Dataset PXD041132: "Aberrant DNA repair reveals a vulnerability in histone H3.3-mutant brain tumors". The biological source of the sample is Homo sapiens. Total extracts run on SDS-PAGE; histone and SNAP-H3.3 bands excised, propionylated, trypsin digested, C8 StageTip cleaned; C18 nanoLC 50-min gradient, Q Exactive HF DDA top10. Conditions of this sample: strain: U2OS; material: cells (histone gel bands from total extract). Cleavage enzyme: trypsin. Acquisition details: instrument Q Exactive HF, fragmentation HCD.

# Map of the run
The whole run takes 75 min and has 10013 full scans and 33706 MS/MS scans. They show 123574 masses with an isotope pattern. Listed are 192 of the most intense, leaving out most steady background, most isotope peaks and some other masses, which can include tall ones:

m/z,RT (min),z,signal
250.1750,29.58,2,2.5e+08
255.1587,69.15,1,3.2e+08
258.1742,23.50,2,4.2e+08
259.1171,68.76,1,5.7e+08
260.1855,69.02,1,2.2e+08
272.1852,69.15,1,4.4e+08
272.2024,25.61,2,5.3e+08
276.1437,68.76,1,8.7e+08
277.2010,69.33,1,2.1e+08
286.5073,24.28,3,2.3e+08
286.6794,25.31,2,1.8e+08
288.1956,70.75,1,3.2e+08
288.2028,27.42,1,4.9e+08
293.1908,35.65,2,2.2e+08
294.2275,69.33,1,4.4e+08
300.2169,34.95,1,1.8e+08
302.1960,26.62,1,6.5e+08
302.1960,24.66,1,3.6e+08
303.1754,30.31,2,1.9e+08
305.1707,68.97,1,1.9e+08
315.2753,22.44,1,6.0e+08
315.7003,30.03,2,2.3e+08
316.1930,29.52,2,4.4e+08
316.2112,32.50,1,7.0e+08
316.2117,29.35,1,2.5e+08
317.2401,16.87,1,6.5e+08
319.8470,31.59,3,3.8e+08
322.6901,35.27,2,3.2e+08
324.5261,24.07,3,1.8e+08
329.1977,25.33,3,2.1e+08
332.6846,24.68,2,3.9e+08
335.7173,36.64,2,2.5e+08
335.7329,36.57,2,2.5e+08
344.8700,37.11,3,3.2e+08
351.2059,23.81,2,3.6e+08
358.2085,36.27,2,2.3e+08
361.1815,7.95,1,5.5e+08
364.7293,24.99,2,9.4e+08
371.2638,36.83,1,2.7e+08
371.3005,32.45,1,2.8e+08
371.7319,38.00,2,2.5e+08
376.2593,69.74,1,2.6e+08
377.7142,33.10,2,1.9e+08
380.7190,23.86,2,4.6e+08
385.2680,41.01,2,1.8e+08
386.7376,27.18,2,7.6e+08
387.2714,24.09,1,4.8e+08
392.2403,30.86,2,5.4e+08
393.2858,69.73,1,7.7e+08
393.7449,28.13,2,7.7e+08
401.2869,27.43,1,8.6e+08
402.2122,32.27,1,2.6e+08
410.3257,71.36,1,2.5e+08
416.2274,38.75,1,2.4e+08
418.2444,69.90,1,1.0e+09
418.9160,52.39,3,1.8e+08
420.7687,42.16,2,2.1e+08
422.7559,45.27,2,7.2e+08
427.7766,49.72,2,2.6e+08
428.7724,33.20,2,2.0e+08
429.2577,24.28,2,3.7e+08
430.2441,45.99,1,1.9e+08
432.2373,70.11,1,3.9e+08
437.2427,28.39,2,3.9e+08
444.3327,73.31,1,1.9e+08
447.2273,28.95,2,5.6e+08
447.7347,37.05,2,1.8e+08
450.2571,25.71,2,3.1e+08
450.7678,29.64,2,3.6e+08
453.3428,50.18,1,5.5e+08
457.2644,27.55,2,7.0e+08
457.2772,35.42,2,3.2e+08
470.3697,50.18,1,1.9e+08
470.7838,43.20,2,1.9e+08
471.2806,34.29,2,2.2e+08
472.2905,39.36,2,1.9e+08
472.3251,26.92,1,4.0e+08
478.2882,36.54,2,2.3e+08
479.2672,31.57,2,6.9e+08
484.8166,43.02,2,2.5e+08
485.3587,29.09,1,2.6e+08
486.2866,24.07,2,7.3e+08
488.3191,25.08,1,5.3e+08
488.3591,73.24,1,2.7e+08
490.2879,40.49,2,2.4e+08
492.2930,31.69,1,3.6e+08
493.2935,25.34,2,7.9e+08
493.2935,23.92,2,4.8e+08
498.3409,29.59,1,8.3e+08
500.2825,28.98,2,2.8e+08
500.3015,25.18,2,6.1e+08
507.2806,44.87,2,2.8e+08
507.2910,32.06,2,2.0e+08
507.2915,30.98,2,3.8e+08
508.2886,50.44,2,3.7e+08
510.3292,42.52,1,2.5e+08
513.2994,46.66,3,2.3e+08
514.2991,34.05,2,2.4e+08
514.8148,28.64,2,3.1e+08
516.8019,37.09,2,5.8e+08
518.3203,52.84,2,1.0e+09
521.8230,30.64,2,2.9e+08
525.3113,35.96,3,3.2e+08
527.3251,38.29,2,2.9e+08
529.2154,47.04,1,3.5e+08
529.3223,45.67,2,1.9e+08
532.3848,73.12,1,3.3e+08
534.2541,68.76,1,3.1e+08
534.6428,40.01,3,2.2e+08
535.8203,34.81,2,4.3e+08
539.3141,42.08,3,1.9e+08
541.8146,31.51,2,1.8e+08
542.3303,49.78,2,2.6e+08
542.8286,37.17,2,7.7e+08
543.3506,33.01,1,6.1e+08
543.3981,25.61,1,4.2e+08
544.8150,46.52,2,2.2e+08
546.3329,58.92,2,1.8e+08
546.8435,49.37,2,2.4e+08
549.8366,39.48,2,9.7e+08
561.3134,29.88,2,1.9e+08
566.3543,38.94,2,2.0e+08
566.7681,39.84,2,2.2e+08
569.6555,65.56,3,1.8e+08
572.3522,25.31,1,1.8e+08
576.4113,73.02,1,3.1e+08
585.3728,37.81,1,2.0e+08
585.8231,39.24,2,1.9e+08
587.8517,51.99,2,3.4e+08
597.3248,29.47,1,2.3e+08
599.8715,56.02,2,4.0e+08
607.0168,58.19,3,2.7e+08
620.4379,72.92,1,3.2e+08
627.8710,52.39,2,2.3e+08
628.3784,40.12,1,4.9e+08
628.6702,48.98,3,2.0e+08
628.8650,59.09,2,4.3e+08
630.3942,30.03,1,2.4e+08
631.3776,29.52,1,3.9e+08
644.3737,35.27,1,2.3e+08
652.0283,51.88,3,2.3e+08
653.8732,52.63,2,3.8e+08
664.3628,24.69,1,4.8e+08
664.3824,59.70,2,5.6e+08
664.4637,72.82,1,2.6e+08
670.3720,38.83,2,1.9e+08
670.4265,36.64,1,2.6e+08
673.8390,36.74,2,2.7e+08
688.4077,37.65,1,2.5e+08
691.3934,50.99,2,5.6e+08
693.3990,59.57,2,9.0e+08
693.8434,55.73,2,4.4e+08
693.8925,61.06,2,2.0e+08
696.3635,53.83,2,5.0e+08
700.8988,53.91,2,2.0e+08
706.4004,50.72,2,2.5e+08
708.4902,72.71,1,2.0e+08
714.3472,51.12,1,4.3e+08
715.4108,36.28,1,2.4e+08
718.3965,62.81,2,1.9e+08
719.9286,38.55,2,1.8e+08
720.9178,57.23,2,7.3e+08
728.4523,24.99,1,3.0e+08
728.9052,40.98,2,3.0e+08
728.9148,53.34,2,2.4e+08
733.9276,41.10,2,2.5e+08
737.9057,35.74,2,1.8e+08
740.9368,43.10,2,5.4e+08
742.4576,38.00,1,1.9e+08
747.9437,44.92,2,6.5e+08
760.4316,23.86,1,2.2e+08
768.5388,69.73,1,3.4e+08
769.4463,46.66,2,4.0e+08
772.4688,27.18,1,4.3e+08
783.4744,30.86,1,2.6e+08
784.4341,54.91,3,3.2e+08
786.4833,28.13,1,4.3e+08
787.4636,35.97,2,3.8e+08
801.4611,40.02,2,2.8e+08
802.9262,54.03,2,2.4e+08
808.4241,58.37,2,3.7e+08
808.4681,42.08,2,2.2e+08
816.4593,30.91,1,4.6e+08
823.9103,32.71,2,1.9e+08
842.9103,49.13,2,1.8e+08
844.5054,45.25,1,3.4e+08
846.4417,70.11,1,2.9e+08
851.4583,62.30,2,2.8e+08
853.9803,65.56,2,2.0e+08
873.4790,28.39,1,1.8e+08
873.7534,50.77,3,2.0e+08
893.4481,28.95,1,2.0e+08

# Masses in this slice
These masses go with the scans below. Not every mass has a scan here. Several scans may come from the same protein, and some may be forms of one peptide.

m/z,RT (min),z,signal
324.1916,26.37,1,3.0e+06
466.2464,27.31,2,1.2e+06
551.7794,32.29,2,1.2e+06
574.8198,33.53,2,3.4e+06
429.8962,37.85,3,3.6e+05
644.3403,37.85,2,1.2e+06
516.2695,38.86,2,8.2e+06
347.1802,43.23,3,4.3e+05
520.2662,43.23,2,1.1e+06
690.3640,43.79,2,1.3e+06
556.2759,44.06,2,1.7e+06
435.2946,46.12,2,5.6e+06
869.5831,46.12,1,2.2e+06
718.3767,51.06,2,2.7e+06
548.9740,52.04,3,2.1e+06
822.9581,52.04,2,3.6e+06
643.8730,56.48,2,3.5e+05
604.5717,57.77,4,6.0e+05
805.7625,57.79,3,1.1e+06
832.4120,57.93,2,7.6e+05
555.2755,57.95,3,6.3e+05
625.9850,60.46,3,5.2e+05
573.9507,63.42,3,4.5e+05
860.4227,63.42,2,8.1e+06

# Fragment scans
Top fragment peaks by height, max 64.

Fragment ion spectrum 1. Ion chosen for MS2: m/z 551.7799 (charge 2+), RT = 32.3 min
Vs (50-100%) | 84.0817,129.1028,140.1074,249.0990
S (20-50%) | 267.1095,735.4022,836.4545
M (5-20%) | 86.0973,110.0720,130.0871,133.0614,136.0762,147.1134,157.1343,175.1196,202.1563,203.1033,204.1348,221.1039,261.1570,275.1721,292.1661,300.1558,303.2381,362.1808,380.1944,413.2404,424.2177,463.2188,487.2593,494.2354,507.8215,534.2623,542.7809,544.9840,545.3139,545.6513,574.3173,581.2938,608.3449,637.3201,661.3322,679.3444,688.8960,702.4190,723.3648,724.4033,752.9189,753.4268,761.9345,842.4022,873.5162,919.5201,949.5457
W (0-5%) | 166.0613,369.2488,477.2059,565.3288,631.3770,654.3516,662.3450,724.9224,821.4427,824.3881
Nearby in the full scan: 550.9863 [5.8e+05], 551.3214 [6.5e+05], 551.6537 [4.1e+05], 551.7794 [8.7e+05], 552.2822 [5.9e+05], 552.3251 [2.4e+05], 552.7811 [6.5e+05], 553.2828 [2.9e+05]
Explained peaks: [(84.0817, "immonium K-NH3"), (86.0973, "immonium L/I"), (110.0720, "immonium H"), (133.0614, "y1"), (136.0762, "immonium Y"), (249.0990, "b2-H2O"), (261.1570, "y2"), (267.1095, "b2"), (380.1944, "b3"), (413.2404, "internal IDK[Propionyl]"), (424.2177, "y3"), (463.2188, "internal DK[Propionyl]Y"), (477.2059, "b4-H2O"), (487.2593, "y7^2+"), (542.7809, "p-H2O^2+"), (608.3449, "y4"), (661.3322, "b5-H2O"), (679.3444, "b5"), (723.3648, "y5"), (824.3881, "b6-H2O"), (836.4545, "y6"), (842.4022, "b6")]
Interpretation: EHIDK[Propionyl]YKN (very likely)
Protein: Medium-chain specific acyl-CoA dehydrogenase, mitochondrial (ACADM, P11310)

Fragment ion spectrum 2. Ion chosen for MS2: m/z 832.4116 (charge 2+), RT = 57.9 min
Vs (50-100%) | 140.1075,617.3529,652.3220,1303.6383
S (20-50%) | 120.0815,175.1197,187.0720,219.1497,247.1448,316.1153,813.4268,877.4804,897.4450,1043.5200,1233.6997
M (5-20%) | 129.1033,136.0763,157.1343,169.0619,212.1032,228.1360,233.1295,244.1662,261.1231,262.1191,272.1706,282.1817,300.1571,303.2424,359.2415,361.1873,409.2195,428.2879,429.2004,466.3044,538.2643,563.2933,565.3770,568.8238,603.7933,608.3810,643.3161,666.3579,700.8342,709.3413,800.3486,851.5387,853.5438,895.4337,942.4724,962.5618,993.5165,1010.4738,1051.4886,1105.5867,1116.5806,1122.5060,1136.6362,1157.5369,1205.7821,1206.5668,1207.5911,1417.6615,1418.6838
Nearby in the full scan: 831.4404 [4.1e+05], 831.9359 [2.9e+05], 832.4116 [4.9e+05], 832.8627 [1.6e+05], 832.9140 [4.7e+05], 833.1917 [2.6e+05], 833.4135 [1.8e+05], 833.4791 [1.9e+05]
Explained peaks: [(120.0815, "immonium F"), (136.0763, "immonium Y"), (175.1197, "y1"), (212.1032, "internal NP"), (219.1497, "a2"), (233.1295, "internal PY-CO"), (247.1448, "b2"), (261.1231, "internal PY"), (262.1191, "internal FN"), (361.1873, "b3"), (409.2195, "y3"), (538.2643, "y4"), (603.7933, "y9^2+"), (643.3161, "y10-H2O^2+"), (652.3220, "y10^2+"), (666.3579, "y5"), (700.8342, "y11-NH3^2+"), (709.3413, "y11^2+"), (813.4268, "y6"), (942.4724, "y7"), (1043.5200, "y8"), (1206.5668, "y9"), (1303.6383, "y10"), (1417.6615, "y11")]
Interpretation: VFNPYTEFKEFSR (near certain)
Protein: EF-hand domain-containing protein D2 (EFHD2, Q96C19)

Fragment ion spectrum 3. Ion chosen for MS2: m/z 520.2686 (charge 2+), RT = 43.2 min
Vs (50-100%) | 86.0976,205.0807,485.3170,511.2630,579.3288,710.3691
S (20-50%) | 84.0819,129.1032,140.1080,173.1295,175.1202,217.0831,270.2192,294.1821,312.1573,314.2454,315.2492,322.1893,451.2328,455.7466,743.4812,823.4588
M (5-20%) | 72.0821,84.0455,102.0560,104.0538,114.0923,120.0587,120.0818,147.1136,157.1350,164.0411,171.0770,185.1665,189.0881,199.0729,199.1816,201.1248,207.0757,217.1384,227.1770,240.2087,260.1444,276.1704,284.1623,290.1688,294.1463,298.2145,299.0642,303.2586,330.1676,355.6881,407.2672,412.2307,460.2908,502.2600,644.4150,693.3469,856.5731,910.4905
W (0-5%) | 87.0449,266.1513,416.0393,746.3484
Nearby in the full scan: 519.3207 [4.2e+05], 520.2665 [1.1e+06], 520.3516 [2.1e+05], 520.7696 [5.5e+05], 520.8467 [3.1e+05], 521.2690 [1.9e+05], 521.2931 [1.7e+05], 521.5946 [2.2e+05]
Explained peaks: [(84.0455, "immonium E-H2O"), (84.0819, "immonium K-NH3"), (86.0976, "immonium L/I"), (102.0560, "a1"), (104.0538, "immonium M"), (120.0818, "immonium F"), (173.1295, "internal SI-CO"), (175.1202, "y1"), (189.0881, "a2"), (199.0729, "b2-H2O"), (201.1248, "internal SI"), (217.0831, "b2"), (260.1444, "internal MK"), (290.1688, "y4^2+"), (312.1573, "b3-H2O"), (322.1893, "y2"), (330.1676, "b3"), (355.6881, "y5^2+"), (412.2307, "y6^2+"), (451.2328, "y3"), (455.7466, "y7^2+"), (511.2630, "p-H2O^2+"), (579.3288, "y4"), (693.3469, "y5-NH3"), (710.3691, "y5"), (823.4588, "y6"), (910.4905, "y7")]
Interpretation: ESIMKEFR (near certain)
Protein: Eukaryotic initiation factor 4A-III (EIF4A3, P38919)

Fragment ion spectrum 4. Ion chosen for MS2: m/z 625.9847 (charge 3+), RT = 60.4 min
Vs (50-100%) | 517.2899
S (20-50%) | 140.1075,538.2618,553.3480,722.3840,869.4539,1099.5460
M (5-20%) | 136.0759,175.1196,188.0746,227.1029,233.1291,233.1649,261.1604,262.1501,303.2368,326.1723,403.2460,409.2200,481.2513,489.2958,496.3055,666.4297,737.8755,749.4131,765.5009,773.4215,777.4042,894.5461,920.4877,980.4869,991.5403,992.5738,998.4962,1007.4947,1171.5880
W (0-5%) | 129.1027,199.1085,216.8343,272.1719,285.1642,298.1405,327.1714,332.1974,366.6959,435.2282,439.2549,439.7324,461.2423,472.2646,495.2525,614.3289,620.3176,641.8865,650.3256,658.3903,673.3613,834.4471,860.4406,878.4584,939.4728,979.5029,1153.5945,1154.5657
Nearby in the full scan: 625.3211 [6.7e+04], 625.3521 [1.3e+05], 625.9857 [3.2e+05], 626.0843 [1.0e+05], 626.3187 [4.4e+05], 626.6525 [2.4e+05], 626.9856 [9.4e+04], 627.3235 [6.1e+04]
Relative to scan 2, this peptide measures about 212.12 Da heavier. Shared peaks include that scan's y1, y3 and y4.
Explained peaks: [(136.0759, "immonium Y"), (175.1196, "y1"), (262.1501, "y2"), (332.1974, "internal FK[Propionyl]"), (403.2460, "b3"), (409.2200, "y3"), (435.2282, "y6^2+"), (439.7324, "b7^2+"), (461.2423, "internal EFK[Propionyl]"), (489.2958, "a4"), (495.2525, "b8-H2O^2+"), (517.2899, "b4"), (538.2618, "y4"), (620.3176, "p-NH3^3+"), (722.3840, "y5"), (749.4131, "a6"), (777.4042, "b6"), (860.4406, "b7-H2O"), (869.4539, "y6"), (878.4584, "b7"), (979.5029, "a8"), (980.4869, "y7-H2O"), (998.4962, "y7"), (1007.4947, "b8"), (1099.5460, "y8"), (1154.5657, "b9")]
Interpretation: RVFNPYTEFK[Propionyl]EFSR (very likely)
Protein: EF-hand domain-containing protein D2 (EFHD2, Q96C19)

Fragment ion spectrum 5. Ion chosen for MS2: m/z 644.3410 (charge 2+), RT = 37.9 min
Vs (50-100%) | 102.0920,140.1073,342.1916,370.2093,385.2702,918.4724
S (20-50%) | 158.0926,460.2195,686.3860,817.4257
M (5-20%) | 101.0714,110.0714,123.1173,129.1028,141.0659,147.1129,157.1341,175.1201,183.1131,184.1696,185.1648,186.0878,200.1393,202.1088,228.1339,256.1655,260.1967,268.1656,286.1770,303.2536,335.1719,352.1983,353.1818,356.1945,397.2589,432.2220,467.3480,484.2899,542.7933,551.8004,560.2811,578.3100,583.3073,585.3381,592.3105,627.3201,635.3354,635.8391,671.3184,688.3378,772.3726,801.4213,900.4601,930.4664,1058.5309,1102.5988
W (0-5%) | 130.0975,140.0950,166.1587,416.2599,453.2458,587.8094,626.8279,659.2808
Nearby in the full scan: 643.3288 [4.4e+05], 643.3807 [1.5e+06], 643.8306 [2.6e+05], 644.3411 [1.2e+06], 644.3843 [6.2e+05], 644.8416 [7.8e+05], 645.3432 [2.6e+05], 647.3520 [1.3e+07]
Explained peaks: [(110.0714, "immonium H"), (129.1028, "y1-H2O"), (147.1129, "y1"), (158.0926, "a2"), (186.0878, "b2"), (260.1967, "y2"), (352.1983, "b3-H2O"), (353.1818, "b3-NH3"), (370.2093, "b3"), (397.2589, "y3"), (453.2458, "b4-H2O"), (484.2899, "y4"), (542.7933, "y9-H2O^2+"), (551.8004, "y9^2+"), (578.3100, "y10-H2O^2+"), (585.3381, "y5"), (635.3354, "p-H2O^2+"), (635.8391, "p-H2O^2+ isotope"), (686.3860, "y6"), (817.4257, "y7"), (900.4601, "y8-H2O"), (918.4724, "y8"), (1102.5988, "y9")]
Interpretation: NAK[Propionyl]TMTTSHLK (very likely)
Protein: Dr1-associated corepressor (DRAP1, Q14919)

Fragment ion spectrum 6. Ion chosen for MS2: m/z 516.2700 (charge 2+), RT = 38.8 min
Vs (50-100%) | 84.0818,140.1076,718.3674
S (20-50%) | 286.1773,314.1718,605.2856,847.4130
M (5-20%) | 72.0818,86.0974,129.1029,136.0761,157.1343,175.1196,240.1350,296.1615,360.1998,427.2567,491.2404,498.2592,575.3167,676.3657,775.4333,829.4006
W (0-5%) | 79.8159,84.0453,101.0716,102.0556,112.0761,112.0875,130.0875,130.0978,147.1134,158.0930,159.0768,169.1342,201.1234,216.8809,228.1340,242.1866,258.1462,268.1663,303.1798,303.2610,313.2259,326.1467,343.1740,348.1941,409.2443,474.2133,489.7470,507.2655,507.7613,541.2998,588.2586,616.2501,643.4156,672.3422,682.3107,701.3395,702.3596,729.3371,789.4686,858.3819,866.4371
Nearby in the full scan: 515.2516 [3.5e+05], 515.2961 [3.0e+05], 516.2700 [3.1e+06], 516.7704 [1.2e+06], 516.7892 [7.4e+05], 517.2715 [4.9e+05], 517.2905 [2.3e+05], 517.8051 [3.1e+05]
Explained peaks: [(84.0453, "immonium E-H2O"), (86.0974, "immonium L/I"), (101.0716, "immonium Q"), (102.0556, "immonium E"), (112.0875, "immonium R-NH3"), (157.1343, "a1"), (158.0930, "y1-NH3"), (175.1196, "y1"), (228.1340, "internal LN"), (286.1773, "a2"), (296.1615, "b2-H2O"), (303.1798, "y2"), (314.1718, "b2"), (343.1740, "y3-NH3"), (360.1998, "y3"), (409.2443, "b3-H2O"), (427.2567, "b3"), (474.2133, "y4-NH3"), (491.2404, "y4"), (507.2655, "p-H2O^2+"), (507.7613, "p-NH3^2+"), (541.2998, "b4"), (588.2586, "y5-NH3"), (605.2856, "y5"), (672.3422, "b5"), (701.3395, "y6-NH3"), (718.3674, "y6"), (829.4006, "y7-H2O"), (847.4130, "y7")]
Interpretation: K[Propionyl]ELNMGQR (likely); alternatively [Propionyl]-KELNMGQR (long shot)
The peaks do not settle the modification site.
Protein: Medium-chain specific acyl-CoA dehydrogenase, mitochondrial (ACADM, P11310)

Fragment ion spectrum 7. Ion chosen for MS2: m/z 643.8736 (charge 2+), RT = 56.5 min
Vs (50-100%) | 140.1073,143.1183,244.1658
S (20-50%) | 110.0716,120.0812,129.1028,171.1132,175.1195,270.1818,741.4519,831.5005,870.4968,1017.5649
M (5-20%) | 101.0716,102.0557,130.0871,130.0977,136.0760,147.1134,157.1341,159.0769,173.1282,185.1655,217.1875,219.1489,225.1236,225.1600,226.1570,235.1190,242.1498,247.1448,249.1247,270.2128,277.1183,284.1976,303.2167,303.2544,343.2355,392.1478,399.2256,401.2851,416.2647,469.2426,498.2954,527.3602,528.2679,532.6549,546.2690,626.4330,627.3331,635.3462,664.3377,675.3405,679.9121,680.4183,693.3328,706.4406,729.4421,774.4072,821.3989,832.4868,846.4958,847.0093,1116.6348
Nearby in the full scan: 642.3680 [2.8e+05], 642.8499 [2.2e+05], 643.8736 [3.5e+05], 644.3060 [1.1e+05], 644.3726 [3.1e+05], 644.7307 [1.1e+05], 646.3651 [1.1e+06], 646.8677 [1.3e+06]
Explained peaks: [(102.0557, "immonium E"), (120.0812, "immonium F"), (129.1028, "y1-H2O"), (130.0871, "y1-NH3"), (143.1183, "a2"), (147.1134, "y1"), (171.1132, "b2"), (226.1570, "y2-H2O"), (244.1658, "y2"), (270.1818, "b3"), (343.2355, "y3"), (392.1478, "internal FED"), (399.2256, "internal DVK[Propionyl]"), (498.2954, "internal DVK[Propionyl]V"), (527.3602, "y4"), (528.2679, "internal EDVK[Propionyl]"), (626.4330, "y5"), (741.4519, "y6"), (870.4968, "y7"), (1017.5649, "y8"), (1116.6348, "y9")]
Interpretation: GIVFEDVK[Propionyl]VPK (very likely)
Protein: Medium-chain specific acyl-CoA dehydrogenase, mitochondrial (ACADM, P11310)

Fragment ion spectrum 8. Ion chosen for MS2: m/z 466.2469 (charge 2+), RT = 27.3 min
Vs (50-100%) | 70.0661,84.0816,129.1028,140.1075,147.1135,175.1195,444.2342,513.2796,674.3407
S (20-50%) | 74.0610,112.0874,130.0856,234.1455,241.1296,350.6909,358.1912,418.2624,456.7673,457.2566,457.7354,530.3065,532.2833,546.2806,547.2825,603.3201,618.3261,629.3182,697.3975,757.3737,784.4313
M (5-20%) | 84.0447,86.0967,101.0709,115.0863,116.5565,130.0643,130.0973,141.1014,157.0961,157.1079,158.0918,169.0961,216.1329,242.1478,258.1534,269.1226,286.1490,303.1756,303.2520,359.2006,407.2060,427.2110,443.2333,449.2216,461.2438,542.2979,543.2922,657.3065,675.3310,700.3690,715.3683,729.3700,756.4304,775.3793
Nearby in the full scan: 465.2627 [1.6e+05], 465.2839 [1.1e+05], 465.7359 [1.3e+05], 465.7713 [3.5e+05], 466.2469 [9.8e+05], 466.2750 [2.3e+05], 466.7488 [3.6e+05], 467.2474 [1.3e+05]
Explained peaks: [(74.0610, "a1"), (84.0447, "immonium Q-NH3"), (101.0709, "immonium Q"), (112.0874, "immonium R-NH3"), (157.1079, "y1-H2O"), (158.0918, "y1-NH3"), (175.1195, "y1"), (241.1296, "b2-NH3"), (258.1534, "b2"), (286.1490, "y2-NH3"), (303.1756, "y2"), (407.2060, "y6-NH3^2+"), (443.2333, "b4"), (457.7354, "p-NH3^2+"), (546.2806, "y4"), (629.3182, "b5"), (657.3065, "y5-NH3"), (674.3407, "y5"), (757.3737, "b6")]
Interpretation: TRQGWQR (near certain)
Protein: Activator of 90 kDa heat shock protein ATPase homolog 1 (AHSA1, O95433)

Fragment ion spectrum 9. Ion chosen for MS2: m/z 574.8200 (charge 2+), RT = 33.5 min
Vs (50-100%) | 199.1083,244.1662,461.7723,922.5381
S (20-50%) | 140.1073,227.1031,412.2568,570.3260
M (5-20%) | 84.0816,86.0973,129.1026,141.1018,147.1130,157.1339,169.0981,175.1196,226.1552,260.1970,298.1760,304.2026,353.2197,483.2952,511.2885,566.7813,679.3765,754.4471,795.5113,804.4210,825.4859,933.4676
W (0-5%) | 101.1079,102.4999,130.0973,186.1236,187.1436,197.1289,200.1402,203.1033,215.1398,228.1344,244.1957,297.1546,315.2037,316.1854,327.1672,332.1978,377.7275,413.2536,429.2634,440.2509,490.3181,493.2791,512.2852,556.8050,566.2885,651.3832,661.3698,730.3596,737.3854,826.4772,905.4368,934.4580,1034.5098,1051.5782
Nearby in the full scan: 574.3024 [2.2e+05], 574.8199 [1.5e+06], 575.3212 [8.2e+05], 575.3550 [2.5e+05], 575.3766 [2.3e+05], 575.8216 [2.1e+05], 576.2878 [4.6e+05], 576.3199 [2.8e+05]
Explained peaks: [(84.0816, "immonium K-NH3"), (101.1079, "immonium K"), (129.1026, "y1-H2O"), (141.1018, "internal PA-CO"), (147.1130, "y1"), (169.0981, "internal PA"), (199.1083, "a2"), (226.1552, "y2-H2O"), (227.1031, "b2"), (244.1662, "y2"), (298.1760, "y3-NH3"), (315.2037, "y3"), (327.1672, "internal SAPA"), (353.2197, "internal PAK[Propionyl]"), (377.7275, "y7^2+"), (412.2568, "y4"), (440.2509, "internal PAK[Propionyl]S"), (461.7723, "y9^2+"), (483.2952, "y5"), (511.2885, "internal PAK[Propionyl]SA"), (570.3260, "y6"), (737.3854, "b7"), (754.4471, "y7"), (825.4859, "y8"), (922.5381, "y9"), (1051.5782, "y10")]
Interpretation: PEPAK[Propionyl]SAPAPK (very likely)
Protein: Histone H2B type 1-K (H2BC12, O60814) (or a close relative)

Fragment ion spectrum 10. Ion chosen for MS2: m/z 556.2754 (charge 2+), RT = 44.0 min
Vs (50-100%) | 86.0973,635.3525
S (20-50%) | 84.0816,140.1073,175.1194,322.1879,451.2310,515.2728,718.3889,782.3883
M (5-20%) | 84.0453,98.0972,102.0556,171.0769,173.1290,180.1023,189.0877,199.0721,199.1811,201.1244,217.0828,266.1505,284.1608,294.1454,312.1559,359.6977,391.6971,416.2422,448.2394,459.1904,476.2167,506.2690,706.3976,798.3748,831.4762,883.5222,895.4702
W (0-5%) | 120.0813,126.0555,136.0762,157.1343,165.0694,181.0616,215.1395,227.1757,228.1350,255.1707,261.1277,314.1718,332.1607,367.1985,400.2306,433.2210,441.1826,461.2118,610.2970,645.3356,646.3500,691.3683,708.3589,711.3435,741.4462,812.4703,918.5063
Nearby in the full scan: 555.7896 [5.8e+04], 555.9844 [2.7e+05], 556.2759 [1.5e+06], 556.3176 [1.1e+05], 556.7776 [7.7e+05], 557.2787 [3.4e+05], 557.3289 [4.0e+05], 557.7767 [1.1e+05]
Compared with scan 3, this peptide measures about 72.01 Da heavier. The peaks in common include that scan's b2, y1, y2 and y3. Moved by the same mass, divided by the ion's charge: that scan's y5 to 782.3883, y5^2+ to 391.6971, y6 to 895.4702, y6^2+ to 448.2394.
Explained peaks: [(84.0453, "immonium E-H2O"), (86.0973, "immonium L/I"), (102.0556, "a1"), (120.0813, "immonium F"), (173.1290, "internal SI-CO"), (175.1194, "y1"), (189.0877, "a2"), (199.0721, "b2-H2O"), (201.1244, "internal SI"), (217.0828, "b2"), (261.1277, "internal IM[Oxidation]"), (312.1559, "b3-H2O"), (314.1718, "internal K[Propionyl]E"), (322.1879, "y2"), (359.6977, "y5-CH4SO^2+"), (391.6971, "y5^2+"), (416.2422, "y6-CH4SO^2+"), (433.2210, "y3-H2O"), (448.2394, "y6^2+"), (451.2310, "y3"), (459.1904, "b4-H2O"), (635.3525, "y4"), (718.3889, "y5-CH4SO"), (782.3883, "y5"), (831.4762, "y6-CH4SO"), (895.4702, "y6"), (918.5063, "y7-CH4SO")]
Interpretation: ESIM[Oxidation]K[Propionyl]EFR (very likely)
Protein: Eukaryotic initiation factor 4A-III (EIF4A3, P38919)

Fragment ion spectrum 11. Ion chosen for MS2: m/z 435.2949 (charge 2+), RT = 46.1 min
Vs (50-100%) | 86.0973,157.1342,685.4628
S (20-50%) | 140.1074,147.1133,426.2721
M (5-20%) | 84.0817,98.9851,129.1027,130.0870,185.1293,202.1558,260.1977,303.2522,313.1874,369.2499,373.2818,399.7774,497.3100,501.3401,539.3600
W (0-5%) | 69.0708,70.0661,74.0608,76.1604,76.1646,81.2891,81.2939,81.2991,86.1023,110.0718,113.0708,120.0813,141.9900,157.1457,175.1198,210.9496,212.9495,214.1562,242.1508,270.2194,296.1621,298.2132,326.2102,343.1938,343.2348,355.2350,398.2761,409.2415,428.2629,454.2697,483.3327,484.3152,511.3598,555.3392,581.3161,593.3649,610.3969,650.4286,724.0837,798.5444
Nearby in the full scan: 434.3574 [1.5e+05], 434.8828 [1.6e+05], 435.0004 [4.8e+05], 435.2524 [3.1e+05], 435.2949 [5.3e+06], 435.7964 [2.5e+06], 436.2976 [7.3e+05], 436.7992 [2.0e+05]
Explained peaks: [(84.0817, "immonium K-NH3"), (86.0973, "immonium L/I"), (129.1027, "y1-H2O"), (130.0870, "y1-NH3"), (147.1133, "y1"), (157.1342, "a2"), (185.1293, "b2"), (214.1562, "internal QI-CO"), (242.1508, "internal QI"), (260.1977, "y2"), (270.2194, "internal IK[Propionyl]-CO"), (298.2132, "internal IK[Propionyl]"), (313.1874, "internal K[Propionyl]Q"), (343.2348, "y5^2+"), (355.2350, "internal QII"), (369.2499, "b3"), (373.2818, "y3"), (399.7774, "y6^2+"), (426.2721, "internal IK[Propionyl]Q"), (483.3327, "y4-H2O"), (484.3152, "y4-NH3"), (497.3100, "b4"), (501.3401, "y4"), (539.3600, "internal IK[Propionyl]QI"), (593.3649, "b5-NH3"), (610.3969, "b5"), (685.4628, "y5"), (798.5444, "y6")]
Interpretation: AIK[Propionyl]QIIK (very likely)
Protein: Eukaryotic initiation factor 4A-III (EIF4A3, P38919) (or a close relative)

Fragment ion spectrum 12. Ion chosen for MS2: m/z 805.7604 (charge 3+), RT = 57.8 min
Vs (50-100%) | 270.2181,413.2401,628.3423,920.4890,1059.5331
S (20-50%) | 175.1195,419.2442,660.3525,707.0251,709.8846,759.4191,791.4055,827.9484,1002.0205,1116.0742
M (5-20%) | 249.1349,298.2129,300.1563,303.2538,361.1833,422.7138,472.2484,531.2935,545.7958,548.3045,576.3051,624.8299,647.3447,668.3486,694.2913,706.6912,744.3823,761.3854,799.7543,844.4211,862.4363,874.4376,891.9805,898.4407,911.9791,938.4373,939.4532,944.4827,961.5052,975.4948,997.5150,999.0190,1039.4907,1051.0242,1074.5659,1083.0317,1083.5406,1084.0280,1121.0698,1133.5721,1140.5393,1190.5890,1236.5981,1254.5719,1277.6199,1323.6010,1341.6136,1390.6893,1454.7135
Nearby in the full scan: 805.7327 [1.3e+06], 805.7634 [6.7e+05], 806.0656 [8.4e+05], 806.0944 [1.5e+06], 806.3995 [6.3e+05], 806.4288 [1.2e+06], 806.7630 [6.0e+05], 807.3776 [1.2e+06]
Explained peaks: [(175.1195, "y1"), (270.2181, "a2"), (298.2129, "b2"), (413.2401, "b3"), (419.2442, "y3"), (545.7958, "y9^2+"), (576.3051, "b4"), (624.8299, "y11^2+"), (660.3525, "y12^2+"), (668.3486, "y18^3+"), (706.6912, "y19^3+"), (707.0251, "y19^3+ isotope"), (709.8846, "y13^2+"), (744.3823, "y20^3+"), (759.4191, "y14^2+"), (761.3854, "b6"), (799.7543, "p-H2O^3+"), (827.9484, "y15^2+"), (891.9805, "y16^2+"), (898.4407, "b7"), (911.9791, "y17-NH3^2+"), (920.4890, "y17^2+"), (997.5150, "b8"), (999.0190, "b18^2+"), (1002.0205, "y18^2+"), (1051.0242, "y19-NH3^2+"), (1059.5331, "y19^2+"), (1116.0742, "y20^2+")]
Interpretation: K[Propionyl]LDYGQHVVAGTPGRVFDMIR (very likely)
Protein: Eukaryotic initiation factor 4A-III (EIF4A3, P38919)

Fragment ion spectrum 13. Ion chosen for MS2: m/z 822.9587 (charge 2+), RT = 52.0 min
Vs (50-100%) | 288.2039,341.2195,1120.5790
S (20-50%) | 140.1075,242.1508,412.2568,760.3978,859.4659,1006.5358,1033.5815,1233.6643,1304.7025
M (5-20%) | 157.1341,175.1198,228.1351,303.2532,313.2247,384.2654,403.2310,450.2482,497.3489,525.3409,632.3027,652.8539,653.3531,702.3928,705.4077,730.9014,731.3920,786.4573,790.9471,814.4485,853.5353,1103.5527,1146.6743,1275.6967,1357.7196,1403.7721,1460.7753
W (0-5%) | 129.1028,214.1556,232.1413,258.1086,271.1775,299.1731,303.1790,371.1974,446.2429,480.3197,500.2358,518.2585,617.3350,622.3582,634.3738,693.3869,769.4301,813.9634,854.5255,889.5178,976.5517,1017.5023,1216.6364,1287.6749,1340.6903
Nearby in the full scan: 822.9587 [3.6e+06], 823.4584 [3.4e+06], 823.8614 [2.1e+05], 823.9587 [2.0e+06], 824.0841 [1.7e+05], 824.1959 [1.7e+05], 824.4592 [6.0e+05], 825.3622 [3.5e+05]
Explained peaks: [(157.1341, "a1"), (175.1198, "y1"), (214.1556, "a2"), (228.1351, "internal IN"), (242.1508, "b2"), (271.1775, "y2-NH3"), (288.2039, "y2"), (299.1731, "internal AIN"), (313.2247, "a3"), (341.2195, "b3"), (384.2654, "a4"), (403.2310, "y3"), (412.2568, "b4"), (446.2429, "internal AINF"), (497.3489, "a5"), (518.2585, "y4"), (525.3409, "b5"), (617.3350, "y10^2+"), (622.3582, "b6-NH3"), (632.3027, "y5"), (652.8539, "y11^2+"), (653.3531, "y11^2+ isotope"), (693.3869, "y12-H2O^2+"), (702.3928, "y12^2+"), (730.9014, "y13^2+"), (760.3978, "y6"), (769.4301, "b7-NH3"), (786.4573, "b7"), (814.4485, "p-NH3^2+"), (859.4659, "y7"), (1006.5358, "y8"), (1103.5527, "y9-NH3"), (1120.5790, "y9"), (1216.6364, "y10-NH3"), (1233.6643, "y10"), (1287.6749, "y11-NH3"), (1304.7025, "y11"), (1340.6903, "b12-NH3"), (1357.7196, "b12"), (1403.7721, "y12")]
Interpretation: K[Propionyl]GVAINFVKNDDIR (very likely)
Protein: Eukaryotic initiation factor 4A-III (EIF4A3, P38919)

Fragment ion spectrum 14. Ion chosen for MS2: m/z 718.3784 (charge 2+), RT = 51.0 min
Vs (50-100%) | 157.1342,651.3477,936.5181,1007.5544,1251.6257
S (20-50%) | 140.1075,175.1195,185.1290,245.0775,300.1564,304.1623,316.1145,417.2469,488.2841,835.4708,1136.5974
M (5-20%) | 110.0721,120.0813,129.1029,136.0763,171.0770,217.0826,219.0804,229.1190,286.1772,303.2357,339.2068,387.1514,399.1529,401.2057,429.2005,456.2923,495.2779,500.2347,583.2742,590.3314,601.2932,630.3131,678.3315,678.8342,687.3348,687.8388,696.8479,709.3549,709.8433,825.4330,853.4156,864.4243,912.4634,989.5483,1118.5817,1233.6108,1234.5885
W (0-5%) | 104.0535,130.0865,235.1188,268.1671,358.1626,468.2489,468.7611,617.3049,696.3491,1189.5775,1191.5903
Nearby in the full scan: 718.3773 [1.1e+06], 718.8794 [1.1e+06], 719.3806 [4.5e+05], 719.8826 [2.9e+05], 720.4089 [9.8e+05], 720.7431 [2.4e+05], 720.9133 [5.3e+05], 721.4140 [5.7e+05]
Explained peaks: [(136.0763, "immonium Y"), (157.1342, "a2"), (175.1195, "y1"), (185.1290, "b2"), (217.0826, "internal DE-CO"), (229.1190, "internal LD"), (245.0775, "internal DE"), (268.1671, "internal TK[Propionyl]-H2O"), (286.1772, "internal TK[Propionyl]"), (300.1564, "b3"), (304.1623, "y2"), (316.1145, "internal DEA"), (358.1626, "internal LDE"), (401.2057, "a4"), (417.2469, "y3"), (429.2005, "b4"), (468.7611, "y7^2+"), (488.2841, "y4"), (495.2779, "y8-H2O^2+"), (500.2347, "b5"), (583.2742, "b6-H2O"), (617.3049, "y10-H2O^2+"), (651.3477, "y5"), (835.4708, "y6"), (936.5181, "y7"), (989.5483, "y8-H2O"), (1007.5544, "y8"), (1118.5817, "y9-H2O"), (1136.5974, "y9"), (1233.6108, "y10-H2O"), (1234.5885, "y10-NH3"), (1251.6257, "y10")]
Interpretation: ALDEATK[Propionyl]YALER (very likely)
Protein: Medium-chain specific acyl-CoA dehydrogenase, mitochondrial (ACADM, P11310)

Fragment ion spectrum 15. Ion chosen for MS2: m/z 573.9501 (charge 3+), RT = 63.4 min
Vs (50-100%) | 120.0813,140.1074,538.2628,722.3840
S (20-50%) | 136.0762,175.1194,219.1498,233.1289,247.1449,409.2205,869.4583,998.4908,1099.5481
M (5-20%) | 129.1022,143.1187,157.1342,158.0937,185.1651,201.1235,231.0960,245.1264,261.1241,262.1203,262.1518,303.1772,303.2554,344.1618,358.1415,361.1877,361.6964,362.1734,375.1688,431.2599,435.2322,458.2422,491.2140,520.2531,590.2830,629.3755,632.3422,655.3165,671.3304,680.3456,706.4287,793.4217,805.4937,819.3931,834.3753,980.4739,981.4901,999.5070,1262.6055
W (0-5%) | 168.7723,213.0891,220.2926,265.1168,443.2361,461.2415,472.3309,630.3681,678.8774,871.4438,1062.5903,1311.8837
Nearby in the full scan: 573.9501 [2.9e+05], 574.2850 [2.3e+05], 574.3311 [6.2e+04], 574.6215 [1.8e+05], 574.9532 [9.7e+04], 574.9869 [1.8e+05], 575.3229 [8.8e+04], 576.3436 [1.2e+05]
Compared with scan 2, this peptide measures about 56.02 Da heavier. The peaks in common include that scan's b2, b3, y1, y3 and y4. Moved by the same mass: scan 2's y5 to 722.3840, y6 to 869.4583, y7 to 998.4908, y8 to 1099.5481, y9 to 1262.6055.
Explained peaks: [(120.0813, "immonium F"), (136.0762, "immonium Y"), (158.0937, "y1-NH3"), (175.1194, "y1"), (213.0891, "internal TE-H2O"), (219.1498, "a2"), (231.0960, "internal TE"), (245.1264, "y2-NH3"), (247.1449, "b2"), (261.1241, "y4-NH3^2+"), (262.1203, "internal FN"), (262.1518, "y2"), (265.1168, "internal YT"), (344.1618, "b3-NH3"), (361.1877, "b3"), (361.6964, "y5^2+"), (362.1734, "internal PYT"), (375.1688, "internal NPY"), (409.2205, "y3"), (435.2322, "y6^2+"), (458.2422, "b4"), (461.2415, "internal EFK[Propionyl]"), (491.2140, "internal PYTE"), (520.2531, "y4-H2O"), (538.2628, "y4"), (590.2830, "internal EFK[Propionyl]E"), (671.3304, "y10-H2O^2+"), (722.3840, "y5"), (834.3753, "b7-NH3"), (869.4583, "y6"), (998.4908, "y7"), (1099.5481, "y8"), (1262.6055, "y9")]
Interpretation: VFNPYTEFK[Propionyl]EFSR (very likely)
Protein: EF-hand domain-containing protein D2 (EFHD2, Q96C19)

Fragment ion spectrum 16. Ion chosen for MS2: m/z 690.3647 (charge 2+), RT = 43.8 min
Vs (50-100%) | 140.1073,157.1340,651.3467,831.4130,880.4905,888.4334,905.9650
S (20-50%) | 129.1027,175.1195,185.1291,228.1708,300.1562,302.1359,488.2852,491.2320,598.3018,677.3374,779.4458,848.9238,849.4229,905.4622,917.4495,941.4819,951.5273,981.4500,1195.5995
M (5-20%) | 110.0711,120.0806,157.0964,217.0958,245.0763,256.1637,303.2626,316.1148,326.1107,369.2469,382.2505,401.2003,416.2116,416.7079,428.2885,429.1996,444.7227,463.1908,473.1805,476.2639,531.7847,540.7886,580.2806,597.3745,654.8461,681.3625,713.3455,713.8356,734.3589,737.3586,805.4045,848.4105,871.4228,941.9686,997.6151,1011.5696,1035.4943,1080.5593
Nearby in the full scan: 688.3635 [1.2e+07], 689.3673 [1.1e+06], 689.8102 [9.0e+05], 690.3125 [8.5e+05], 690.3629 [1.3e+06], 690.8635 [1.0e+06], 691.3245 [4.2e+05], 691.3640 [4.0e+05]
Against scan 14, this peptide measures about 56.03 Da lighter. The peaks in common include scan 14's b2, b3, b4, y1, y4 and y5. Shifted by that mass: that scan's y6 to 779.4458, y7 to 880.4905, y8 to 951.5273, y10 to 1195.5995.
Explained peaks: [(157.1340, "a2"), (175.1195, "y1"), (185.1291, "b2"), (300.1562, "b3"), (302.1359, "internal EAT"), (316.1148, "internal DEA"), (429.1996, "b4"), (476.2639, "y8^2+"), (488.2852, "y4"), (531.7847, "y9-H2O^2+"), (540.7886, "y9^2+"), (598.3018, "y10^2+"), (651.3467, "y5"), (654.8461, "y11^2+"), (681.3625, "p-H2O^2+"), (779.4458, "y6"), (880.4905, "y7"), (951.5273, "y8"), (1195.5995, "y10")]
Interpretation: ALDEATKYALER (near certain)
Protein: Medium-chain specific acyl-CoA dehydrogenase, mitochondrial (ACADM, P11310)

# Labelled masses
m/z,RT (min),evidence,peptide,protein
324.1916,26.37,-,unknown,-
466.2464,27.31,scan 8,TRQGWQR,AHSA1
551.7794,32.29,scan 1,EHIDK[Propionyl]YKN,ACADM
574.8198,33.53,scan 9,PEPAK[Propionyl]SAPAPK,H2BC12 (or a close relative)
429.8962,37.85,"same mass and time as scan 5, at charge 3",NAK[Propionyl]TMTTSHLK,DRAP1
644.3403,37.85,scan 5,NAK[Propionyl]TMTTSHLK,DRAP1
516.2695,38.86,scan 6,K[Propionyl]ELNMGQR (site uncertain),ACADM
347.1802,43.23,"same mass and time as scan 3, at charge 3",ESIMKEFR,EIF4A3
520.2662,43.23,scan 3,ESIMKEFR,EIF4A3
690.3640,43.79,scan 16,ALDEATKYALER,ACADM
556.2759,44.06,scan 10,ESIM[Oxidation]K[Propionyl]EFR,EIF4A3
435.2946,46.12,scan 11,AIK[Propionyl]QIIK,EIF4A3 (or a close relative)
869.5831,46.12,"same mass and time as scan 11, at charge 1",AIK[Propionyl]QIIK,EIF4A3 (or a close relative)
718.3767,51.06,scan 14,ALDEATK[Propionyl]YALER,ACADM
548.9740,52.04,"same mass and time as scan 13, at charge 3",K[Propionyl]GVAINFVKNDDIR,EIF4A3
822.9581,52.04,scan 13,K[Propionyl]GVAINFVKNDDIR,EIF4A3
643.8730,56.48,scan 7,GIVFEDVK[Propionyl]VPK,ACADM
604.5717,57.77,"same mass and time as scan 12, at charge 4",K[Propionyl]LDYGQHVVAGTPGRVFDMIR,EIF4A3
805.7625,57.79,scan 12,K[Propionyl]LDYGQHVVAGTPGRVFDMIR,EIF4A3
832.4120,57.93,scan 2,VFNPYTEFKEFSR,EFHD2
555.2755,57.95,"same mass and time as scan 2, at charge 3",VFNPYTEFKEFSR,EFHD2
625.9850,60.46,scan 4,RVFNPYTEFK[Propionyl]EFSR,EFHD2
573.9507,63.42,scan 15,VFNPYTEFK[Propionyl]EFSR,EFHD2
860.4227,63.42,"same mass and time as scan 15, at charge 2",VFNPYTEFK[Propionyl]EFSR,EFHD2

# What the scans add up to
- Scans 1, 6, 7, 14 and 16: 4 peptides of Medium-chain specific acyl-CoA dehydrogenase, mitochondrial (ACADM, P11310). These scans cover residues 236-243, 249-259, 295-306 and 414-421 of its 421 residues.
- Scans 2, 4 and 15: 2 peptides of EF-hand domain-containing protein D2 (EFHD2, Q96C19). These scans cover residues 78-91 of its 240 residues.
- Scans 3, 10, 11, 12 and 13: 4 peptides of Eukaryotic initiation factor 4A-III (EIF4A3, P38919). These scans cover residues 68-74, 152-172, 317-324 and 374-387 of its 411 residues. 1 of the peptides could also come from a close relative.